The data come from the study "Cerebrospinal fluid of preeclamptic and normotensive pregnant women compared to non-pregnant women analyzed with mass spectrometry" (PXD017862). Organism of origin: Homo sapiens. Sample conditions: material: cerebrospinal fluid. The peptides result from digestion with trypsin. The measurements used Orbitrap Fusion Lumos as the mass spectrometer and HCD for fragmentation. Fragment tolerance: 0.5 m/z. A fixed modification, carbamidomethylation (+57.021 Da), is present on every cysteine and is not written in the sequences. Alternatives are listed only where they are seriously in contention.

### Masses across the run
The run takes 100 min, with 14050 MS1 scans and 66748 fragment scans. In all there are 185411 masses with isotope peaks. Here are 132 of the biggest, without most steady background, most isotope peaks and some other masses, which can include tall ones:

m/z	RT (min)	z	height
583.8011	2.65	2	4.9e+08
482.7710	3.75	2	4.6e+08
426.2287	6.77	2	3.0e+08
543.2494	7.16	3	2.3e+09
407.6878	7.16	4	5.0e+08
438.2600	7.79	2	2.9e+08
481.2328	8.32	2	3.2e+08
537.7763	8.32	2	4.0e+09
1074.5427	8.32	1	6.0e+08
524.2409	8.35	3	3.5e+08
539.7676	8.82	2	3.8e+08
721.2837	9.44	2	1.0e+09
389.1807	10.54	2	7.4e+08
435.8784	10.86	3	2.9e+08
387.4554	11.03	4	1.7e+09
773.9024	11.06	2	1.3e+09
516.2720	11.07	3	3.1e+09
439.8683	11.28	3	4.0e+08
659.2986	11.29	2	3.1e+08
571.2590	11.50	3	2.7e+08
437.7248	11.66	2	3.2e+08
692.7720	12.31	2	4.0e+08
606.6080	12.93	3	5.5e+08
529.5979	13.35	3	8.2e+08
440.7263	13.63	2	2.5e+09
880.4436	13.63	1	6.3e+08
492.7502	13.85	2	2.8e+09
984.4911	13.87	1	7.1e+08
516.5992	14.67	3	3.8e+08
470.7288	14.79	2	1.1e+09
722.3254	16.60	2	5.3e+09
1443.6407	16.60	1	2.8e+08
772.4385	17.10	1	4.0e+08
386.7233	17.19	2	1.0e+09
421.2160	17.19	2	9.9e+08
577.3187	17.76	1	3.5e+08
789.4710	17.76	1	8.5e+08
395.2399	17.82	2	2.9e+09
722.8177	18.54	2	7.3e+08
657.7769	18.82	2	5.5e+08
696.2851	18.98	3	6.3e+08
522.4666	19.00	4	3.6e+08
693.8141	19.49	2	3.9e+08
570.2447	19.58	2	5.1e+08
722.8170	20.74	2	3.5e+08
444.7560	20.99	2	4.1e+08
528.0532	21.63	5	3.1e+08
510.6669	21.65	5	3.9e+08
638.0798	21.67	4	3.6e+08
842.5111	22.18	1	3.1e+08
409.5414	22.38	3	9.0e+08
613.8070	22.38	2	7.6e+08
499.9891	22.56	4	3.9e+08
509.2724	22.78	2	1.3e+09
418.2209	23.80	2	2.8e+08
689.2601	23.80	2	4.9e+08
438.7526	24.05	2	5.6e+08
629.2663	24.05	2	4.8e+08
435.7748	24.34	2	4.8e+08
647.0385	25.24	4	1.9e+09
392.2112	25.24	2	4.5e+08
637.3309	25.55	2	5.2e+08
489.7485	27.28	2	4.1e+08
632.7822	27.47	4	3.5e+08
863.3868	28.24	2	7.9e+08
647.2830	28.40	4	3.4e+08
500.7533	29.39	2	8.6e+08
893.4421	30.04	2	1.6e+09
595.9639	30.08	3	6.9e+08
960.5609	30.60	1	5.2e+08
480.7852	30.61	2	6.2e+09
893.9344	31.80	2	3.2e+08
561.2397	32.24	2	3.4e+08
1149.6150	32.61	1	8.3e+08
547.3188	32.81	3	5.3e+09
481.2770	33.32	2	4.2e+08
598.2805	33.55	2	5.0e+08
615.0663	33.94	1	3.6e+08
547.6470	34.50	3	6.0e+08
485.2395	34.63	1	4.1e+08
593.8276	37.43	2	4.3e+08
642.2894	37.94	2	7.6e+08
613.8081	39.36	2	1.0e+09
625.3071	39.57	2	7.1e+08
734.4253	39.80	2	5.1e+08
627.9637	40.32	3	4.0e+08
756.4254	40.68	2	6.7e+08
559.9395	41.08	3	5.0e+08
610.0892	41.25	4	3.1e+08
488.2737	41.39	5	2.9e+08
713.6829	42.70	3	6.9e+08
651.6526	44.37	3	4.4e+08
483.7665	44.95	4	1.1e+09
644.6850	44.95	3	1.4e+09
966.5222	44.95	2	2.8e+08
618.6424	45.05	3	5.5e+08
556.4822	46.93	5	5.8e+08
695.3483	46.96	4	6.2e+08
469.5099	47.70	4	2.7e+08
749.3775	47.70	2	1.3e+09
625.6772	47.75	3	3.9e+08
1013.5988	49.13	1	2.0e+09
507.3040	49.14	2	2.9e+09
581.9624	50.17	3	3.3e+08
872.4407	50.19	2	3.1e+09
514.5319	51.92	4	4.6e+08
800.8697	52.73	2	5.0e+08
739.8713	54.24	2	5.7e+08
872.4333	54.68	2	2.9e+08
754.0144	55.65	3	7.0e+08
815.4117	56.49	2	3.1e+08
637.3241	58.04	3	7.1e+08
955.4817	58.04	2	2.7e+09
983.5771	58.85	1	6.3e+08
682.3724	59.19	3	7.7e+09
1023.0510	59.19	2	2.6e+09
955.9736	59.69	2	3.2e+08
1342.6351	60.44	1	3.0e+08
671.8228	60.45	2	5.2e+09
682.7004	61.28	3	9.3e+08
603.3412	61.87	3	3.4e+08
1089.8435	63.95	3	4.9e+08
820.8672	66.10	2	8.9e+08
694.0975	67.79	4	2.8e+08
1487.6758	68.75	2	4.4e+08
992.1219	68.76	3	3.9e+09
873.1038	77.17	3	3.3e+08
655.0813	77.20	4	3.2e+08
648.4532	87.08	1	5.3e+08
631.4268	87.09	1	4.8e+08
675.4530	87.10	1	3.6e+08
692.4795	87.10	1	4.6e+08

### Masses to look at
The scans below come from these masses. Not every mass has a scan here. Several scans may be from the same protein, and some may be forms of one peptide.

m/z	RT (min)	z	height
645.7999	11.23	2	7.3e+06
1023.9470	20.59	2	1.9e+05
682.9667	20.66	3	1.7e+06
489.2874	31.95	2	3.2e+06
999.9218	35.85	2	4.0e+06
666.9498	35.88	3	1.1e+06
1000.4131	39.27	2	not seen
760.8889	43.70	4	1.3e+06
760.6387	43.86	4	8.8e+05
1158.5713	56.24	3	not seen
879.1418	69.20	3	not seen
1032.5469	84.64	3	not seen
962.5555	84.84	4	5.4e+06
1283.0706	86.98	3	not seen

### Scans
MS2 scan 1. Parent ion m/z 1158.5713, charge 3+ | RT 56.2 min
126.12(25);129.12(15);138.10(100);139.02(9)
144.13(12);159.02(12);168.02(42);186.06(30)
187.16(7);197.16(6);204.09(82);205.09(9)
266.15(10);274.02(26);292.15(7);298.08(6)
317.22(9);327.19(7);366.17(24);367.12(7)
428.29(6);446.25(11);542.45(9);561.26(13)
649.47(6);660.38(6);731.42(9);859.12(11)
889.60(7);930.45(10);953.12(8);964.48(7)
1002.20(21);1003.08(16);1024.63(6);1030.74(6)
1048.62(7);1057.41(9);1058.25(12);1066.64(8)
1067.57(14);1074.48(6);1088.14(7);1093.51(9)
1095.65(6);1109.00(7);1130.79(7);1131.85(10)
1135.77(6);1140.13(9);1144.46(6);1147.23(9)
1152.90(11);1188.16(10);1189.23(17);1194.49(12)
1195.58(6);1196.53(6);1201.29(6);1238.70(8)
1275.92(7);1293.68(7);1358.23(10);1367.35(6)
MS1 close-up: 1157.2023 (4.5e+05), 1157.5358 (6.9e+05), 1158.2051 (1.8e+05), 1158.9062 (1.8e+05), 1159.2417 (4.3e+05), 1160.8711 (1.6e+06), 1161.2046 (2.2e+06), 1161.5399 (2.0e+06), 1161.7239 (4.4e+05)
Matched peaks:
* 204.09 = y2+ +GK
* 317.22 = y3+ +L
* 446.25 = y4+ +E
* 561.26 = y5+ +D
* 660.38 = y6+ +V
* 731.42 = y7+ +A
* 366.17 = y7++
* 930.45 = y10+ +AGA
* 1093.51 = y11+ +Y
* 1194.49 = y12+ +T
* 1293.68 = y13+ +V
* 889.60 = y17++
* 1002.20 = y19++ +PQ
* 1188.16 = y22++ +DEQ
* 274.02 = b2+ +WS
* 1140.13 = b20++
* 129.12 = y1-H2O+
* 186.06 = y2-H2O+
* 1196.53 = b11-NH3+
* 159.02 = imm. W
Proposed sequence: WSGPLSLQ[+0.9840]EVDEQPQHPLHVTYAGAAVDELGK isolated at M+1 (confidence 0.55); else WSGPLSLQEVDEQ[+0.9840]PQHPLHVTYAGAAVDELGK isolated at M+1 (confidence 0.25)

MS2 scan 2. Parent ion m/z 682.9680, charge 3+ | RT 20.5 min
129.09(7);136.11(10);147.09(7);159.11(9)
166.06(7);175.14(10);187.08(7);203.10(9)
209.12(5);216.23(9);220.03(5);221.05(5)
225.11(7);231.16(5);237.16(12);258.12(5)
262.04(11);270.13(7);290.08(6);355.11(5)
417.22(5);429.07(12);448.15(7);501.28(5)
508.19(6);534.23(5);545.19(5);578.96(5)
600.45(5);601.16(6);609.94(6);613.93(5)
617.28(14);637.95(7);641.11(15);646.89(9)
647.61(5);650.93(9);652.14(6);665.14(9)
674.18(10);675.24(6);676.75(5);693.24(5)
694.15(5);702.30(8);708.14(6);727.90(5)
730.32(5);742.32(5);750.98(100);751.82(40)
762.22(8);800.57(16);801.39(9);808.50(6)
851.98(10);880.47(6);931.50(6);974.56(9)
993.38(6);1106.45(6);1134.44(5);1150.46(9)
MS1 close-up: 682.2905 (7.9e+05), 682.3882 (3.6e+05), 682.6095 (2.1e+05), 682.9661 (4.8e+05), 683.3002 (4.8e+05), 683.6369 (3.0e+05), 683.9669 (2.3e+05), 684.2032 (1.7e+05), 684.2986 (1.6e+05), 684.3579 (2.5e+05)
Matched peaks:
* 147.09 = y1+ +K
* 693.24 = y6+
* 808.50 = y7+ +D
* 993.38 = y9+ +AN
* 674.18 = y12++ +ESH
* 702.30 = y13++ +G
* 750.98 = y14++ +P
* 800.57 = y15++ +V
* 880.47 = y16++ +C
* 974.56 = y18++ +ST
* 448.15 = b4+
* 129.09 = y1-H2O+
* 270.13 = b3-H2O+
* 159.11 = a2+
Proposed sequence: VSTCVPGESHANDLECSGK (confidence 0.99)

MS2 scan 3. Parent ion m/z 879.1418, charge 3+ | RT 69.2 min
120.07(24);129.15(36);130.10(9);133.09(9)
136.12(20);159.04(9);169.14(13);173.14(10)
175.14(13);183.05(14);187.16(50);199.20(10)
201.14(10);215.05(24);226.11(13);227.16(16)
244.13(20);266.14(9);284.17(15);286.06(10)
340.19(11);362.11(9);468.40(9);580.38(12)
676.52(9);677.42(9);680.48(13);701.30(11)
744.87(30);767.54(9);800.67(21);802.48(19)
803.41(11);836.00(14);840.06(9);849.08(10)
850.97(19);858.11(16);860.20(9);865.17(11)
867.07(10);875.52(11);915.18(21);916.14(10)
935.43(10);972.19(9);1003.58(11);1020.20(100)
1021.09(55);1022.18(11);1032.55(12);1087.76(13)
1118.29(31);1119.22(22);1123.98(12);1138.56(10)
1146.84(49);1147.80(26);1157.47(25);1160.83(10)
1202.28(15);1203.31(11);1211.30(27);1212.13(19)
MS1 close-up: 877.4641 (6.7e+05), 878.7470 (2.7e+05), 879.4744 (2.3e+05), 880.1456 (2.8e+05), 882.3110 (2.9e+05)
Matched peaks:
* 175.14 = y1+ +R
* 802.48 = y6+
* 1032.55 = y8+ +N[+0.9840]D
* 744.87 = y12++
* 915.18 = y15++ +EVI
* 1020.20 = y17++ +PL
* 1118.29 = y19++ +PV
* 1146.84 = y20++ +G
* 1211.30 = y21++ +E
* 215.05 = b2+ +TL
* 860.20 = b16++
* 187.16 = a2+
* 120.07 = imm. F
* 803.41 = y6+ iso1
Proposed sequence: TLEGPVPLEVIVIDQN[+0.9840]DNRPIFR (confidence 0.35); else TLEGPVPLEVIVIDQNDN[+0.9840]RPIFR (confidence 0.25); else TLEGPVPLEVIVIDQ[+0.9840]NDNRPIFR (confidence 0.25)
Positional isomers that this scan does not fully resolve.

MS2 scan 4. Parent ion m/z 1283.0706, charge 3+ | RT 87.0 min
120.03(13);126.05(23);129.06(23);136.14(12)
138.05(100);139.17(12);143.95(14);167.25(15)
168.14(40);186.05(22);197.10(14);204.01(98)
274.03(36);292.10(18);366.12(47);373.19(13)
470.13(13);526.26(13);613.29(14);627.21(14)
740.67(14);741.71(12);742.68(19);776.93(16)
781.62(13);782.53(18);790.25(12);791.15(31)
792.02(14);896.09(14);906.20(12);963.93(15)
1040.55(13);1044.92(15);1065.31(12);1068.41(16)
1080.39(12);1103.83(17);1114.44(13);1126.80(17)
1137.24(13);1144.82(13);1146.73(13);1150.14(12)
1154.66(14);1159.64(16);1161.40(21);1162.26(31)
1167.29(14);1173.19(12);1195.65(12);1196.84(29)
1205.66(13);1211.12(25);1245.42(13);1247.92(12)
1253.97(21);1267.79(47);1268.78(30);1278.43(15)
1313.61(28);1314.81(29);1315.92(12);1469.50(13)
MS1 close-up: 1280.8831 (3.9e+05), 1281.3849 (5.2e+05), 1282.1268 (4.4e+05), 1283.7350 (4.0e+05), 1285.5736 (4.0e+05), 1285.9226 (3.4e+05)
Matched peaks: no assignments
Proposed sequence: unidentified

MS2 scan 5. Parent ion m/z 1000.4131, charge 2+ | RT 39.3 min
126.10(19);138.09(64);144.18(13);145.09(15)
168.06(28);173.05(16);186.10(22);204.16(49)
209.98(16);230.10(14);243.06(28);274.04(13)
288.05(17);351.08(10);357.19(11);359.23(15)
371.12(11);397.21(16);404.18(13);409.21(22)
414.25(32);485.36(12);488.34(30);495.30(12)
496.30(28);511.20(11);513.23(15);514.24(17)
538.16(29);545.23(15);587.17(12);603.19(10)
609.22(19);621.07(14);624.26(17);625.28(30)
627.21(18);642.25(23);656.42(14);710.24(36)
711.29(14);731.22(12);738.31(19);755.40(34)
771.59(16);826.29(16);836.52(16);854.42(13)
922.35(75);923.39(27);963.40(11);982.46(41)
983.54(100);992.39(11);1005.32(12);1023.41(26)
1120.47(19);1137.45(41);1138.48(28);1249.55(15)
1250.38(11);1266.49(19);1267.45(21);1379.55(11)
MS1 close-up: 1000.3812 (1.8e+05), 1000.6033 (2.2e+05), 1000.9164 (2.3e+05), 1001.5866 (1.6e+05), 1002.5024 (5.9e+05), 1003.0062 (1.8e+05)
Matched peaks: no assignments
Proposed sequence: unidentified

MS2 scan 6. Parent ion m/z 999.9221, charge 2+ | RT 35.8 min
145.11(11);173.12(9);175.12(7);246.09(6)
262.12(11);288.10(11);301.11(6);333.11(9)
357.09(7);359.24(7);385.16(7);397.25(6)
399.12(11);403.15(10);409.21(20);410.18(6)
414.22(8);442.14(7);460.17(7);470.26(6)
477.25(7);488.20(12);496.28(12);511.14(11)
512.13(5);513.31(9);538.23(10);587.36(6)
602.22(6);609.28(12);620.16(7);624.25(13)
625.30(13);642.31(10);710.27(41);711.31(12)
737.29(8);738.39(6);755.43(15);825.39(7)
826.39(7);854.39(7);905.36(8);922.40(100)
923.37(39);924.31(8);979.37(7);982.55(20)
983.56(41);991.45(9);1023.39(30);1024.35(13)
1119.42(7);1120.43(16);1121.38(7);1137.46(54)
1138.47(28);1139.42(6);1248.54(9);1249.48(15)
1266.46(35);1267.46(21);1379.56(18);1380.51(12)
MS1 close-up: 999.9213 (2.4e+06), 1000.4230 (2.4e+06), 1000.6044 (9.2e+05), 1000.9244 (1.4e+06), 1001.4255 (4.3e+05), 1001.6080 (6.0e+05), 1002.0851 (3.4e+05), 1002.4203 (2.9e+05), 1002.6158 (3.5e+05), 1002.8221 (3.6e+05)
Matched peaks:
* 175.12 = y1+ +R
* 262.12 = y2+ +S
* 409.21 = y3+ +F
* 538.23 = y4+ +E
* 609.28 = y5+ +A
* 710.27 = y6+ +T
* 825.39 = y7+ +D
* 922.40 = y8+ +P
* 1023.39 = y9+ +T
* 1137.46 = y10+ +N
* 1266.46 = y11+ +E
* 1379.56 = y12+ +L
* 173.12 = b2+ +TA
* 288.10 = b3+ +D
* 403.15 = b4+ +D
* 460.17 = b5+ +G
* 620.16 = b6+ +C
* 905.36 = y8-NH3+
* 1119.42 = y10-H2O+
* 1120.43 = y10-NH3+
* 1248.54 = y11-H2O+
* 1249.48 = y11-NH3+
* 385.16 = b4-H2O+
* 442.14 = b5-H2O+
* 602.22 = b6-H2O+
* 145.11 = a2+
* 410.18 = y3+ iso1
* 711.31 = y6+ iso1
* 923.37 = y8+ iso1
* 1024.35 = y9+ iso1
* 1121.38 = y10-NH3+ iso1
* 1138.47 = y10+ iso1
* 1267.46 = y11+ iso1
* 1380.51 = y12+ iso1
Proposed sequence: TADDGCLENTPDTAEFSR (confidence 0.99)

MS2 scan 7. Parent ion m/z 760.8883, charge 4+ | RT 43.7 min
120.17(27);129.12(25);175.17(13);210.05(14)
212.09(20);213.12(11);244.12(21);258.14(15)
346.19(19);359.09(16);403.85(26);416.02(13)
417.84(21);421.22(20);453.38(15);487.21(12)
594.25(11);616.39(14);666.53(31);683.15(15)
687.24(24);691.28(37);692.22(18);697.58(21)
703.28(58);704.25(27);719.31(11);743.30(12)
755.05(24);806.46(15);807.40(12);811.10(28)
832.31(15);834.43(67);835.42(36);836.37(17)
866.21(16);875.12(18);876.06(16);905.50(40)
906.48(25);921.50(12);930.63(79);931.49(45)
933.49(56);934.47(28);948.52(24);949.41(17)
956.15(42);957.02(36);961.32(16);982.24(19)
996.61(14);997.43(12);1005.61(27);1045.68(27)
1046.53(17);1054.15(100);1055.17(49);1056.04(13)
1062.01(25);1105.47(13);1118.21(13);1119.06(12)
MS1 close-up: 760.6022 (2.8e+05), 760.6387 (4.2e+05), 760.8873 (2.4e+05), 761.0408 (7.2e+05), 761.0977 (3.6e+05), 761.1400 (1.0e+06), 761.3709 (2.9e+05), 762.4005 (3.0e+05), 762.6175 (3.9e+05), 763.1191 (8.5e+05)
Matched peaks:
* 832.31 = y7+
* 931.49 = y8+ +V
* 1046.53 = y9+ +D
* 616.39 = y11++ +KG
* 811.10 = y14++ +LFE
* 875.12 = y15++ +Q
* 948.52 = y16++ +F
* 1005.61 = y17++ +N
* 1054.15 = y18++ +P
* 703.28 = y18+++
* 210.05 = b3++ +YVR
* 687.24 = b7+
* 834.43 = b8+ +F
* 417.84 = b8++
* 933.49 = b9+ +V
* 129.12 = y1-H2O+
* 258.14 = y2-NH3+
* 996.61 = y17-H2O++
* 806.46 = a8+
* 120.17 = imm. F
* 835.42 = b8+ iso1
* 934.47 = b9+ iso1
Proposed sequence: YVRPGGGFVPNFQLFEKGDVNGEKEQK isolated at M+1 (confidence 0.90)

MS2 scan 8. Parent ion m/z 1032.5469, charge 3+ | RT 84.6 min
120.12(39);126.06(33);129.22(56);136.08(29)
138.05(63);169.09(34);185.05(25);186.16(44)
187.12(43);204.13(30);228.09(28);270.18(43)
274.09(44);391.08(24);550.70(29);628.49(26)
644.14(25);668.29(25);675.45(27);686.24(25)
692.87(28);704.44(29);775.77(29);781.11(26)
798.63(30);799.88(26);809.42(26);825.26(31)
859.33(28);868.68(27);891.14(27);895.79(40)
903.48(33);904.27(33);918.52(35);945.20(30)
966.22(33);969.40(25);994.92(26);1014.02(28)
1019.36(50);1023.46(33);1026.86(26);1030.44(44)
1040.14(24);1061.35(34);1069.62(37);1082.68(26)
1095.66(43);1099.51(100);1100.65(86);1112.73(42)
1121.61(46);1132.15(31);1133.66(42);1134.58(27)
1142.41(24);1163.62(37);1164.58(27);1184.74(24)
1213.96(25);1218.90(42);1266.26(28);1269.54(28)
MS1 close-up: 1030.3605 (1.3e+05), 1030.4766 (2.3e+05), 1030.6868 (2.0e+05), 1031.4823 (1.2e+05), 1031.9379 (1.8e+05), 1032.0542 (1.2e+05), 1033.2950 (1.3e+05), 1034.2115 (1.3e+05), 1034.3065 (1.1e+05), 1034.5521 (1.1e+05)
Matched peaks: no assignments
Proposed sequence: no peptide assigned

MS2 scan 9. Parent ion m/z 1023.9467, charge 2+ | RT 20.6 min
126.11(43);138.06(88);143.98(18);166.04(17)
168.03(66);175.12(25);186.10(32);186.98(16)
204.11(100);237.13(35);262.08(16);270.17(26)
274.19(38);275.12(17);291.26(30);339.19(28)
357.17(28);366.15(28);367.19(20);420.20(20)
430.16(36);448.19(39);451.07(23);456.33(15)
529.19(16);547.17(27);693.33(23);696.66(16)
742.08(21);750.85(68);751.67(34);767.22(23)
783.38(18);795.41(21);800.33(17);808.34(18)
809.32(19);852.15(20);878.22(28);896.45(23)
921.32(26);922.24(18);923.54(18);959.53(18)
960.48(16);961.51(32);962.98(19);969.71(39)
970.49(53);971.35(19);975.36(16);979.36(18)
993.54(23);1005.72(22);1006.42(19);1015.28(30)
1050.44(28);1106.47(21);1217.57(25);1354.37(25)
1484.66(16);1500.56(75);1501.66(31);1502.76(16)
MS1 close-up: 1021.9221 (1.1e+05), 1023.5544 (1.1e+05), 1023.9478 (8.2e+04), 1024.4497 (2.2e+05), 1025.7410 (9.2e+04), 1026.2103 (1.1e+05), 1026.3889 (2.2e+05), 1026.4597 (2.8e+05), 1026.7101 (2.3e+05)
The same neutral mass as scan 2, in a different charge state and at about the same time. Recurring here: that scan's b4+, y6+, y7+, y9+, y14++ and y15++.
Matched peaks:
* 204.11 = y2+ +GK
* 291.26 = y3+ +S
* 451.07 = y4+ +C
* 693.33 = y6+ +LE
* 808.34 = y7+ +D
* 993.54 = y9+ +AN
* 1217.57 = y11+ +SH
* 1500.56 = y14+ +PGE
* 750.85 = y14++
* 800.33 = y15++ +V
* 448.19 = b4+
* 547.17 = b5+ +V
* 1354.37 = b13+
* 186.10 = y2-H2O+
* 975.36 = y9-H2O+
* 270.17 = b3-H2O+
* 430.16 = b4-H2O+
* 529.19 = b5-H2O+
* 420.20 = a4+
* 1015.28 = precursor-H2O++
* 1501.66 = y14+ iso1
Proposed sequence: VSTCVPGESHANDLECSGK (confidence 0.99)

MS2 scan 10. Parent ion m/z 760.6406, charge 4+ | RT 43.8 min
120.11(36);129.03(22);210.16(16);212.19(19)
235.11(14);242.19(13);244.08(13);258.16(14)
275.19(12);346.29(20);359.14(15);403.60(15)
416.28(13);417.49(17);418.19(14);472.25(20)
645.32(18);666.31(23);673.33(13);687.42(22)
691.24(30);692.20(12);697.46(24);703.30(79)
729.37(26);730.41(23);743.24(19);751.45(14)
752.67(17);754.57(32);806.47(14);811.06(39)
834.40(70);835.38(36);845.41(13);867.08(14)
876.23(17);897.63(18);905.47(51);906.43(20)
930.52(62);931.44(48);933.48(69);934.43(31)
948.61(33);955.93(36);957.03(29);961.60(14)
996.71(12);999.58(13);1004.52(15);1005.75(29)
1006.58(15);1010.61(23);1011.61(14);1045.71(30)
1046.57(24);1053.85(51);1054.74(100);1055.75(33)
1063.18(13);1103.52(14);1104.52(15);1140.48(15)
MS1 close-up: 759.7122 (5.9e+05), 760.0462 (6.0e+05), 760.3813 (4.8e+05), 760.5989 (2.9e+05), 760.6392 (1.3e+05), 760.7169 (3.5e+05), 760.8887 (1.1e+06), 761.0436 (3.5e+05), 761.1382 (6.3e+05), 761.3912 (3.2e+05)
Matched peaks:
* 275.19 = y2+ +QK
* 1103.52 = y10+
* 754.57 = y13++ +FEK
* 811.06 = y14++ +L
* 948.61 = y16++ +FQ
* 1005.75 = y17++ +N
* 1053.85 = y18++ +P
* 703.30 = y18+++
* 210.16 = b3++ +YVR
* 687.42 = b7+
* 834.40 = b8+ +F
* 933.48 = b9+ +V
* 1104.52 = b20++
* 258.16 = y2-NH3+
* 235.11 = a2+
* 120.11 = imm. F
* 835.38 = b8+ iso1
* 934.43 = b9+ iso1
Proposed sequence: YVRPGGGFVPNFQLFEKGDVNGEKEQK (confidence 0.99)

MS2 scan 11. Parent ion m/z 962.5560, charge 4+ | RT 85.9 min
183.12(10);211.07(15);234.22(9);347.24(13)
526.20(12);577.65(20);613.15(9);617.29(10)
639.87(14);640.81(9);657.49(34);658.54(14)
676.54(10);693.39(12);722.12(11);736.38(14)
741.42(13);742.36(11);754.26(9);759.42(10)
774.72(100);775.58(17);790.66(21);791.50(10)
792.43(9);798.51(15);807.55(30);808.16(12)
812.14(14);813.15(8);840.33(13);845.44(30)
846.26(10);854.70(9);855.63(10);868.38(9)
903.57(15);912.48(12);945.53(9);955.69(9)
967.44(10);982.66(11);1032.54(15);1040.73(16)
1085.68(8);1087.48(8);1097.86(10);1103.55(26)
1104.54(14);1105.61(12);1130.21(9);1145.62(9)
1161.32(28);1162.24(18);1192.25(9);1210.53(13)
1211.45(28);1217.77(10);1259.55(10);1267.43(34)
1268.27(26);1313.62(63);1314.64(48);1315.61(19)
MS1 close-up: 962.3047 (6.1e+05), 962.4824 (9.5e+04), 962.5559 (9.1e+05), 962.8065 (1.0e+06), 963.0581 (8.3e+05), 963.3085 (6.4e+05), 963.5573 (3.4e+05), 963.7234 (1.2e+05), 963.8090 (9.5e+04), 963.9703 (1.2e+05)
Matched peaks: no assignments
Proposed sequence: no reliable match

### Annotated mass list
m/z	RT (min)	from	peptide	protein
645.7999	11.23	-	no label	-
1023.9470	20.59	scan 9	VSTCVPGESHANDLECSGK	DNER
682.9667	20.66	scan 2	VSTCVPGESHANDLECSGK	DNER
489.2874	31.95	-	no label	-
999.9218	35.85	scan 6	TADDGCLENTPDTAEFSR	SCG5
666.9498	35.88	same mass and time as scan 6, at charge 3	TADDGCLENTPDTAEFSR	SCG5
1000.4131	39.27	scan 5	no label	-
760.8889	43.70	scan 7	YVRPGGGFVPNFQLFEKGDVNGEKEQK isolated at M+1	GPX3
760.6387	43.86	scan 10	YVRPGGGFVPNFQLFEKGDVNGEKEQK	GPX3
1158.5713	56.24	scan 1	WSGPLSLQ[+0.9840]EVDEQPQHPLHVTYAGAAVDELGK isolated at M+1 (uncertain)	PEBP1
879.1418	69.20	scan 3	TLEGPVPLEVIVIDQN[+0.9840]DNRPIFR (site uncertain)	CDH13
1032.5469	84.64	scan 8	no label	-
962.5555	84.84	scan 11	no label	-
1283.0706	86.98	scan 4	no label	-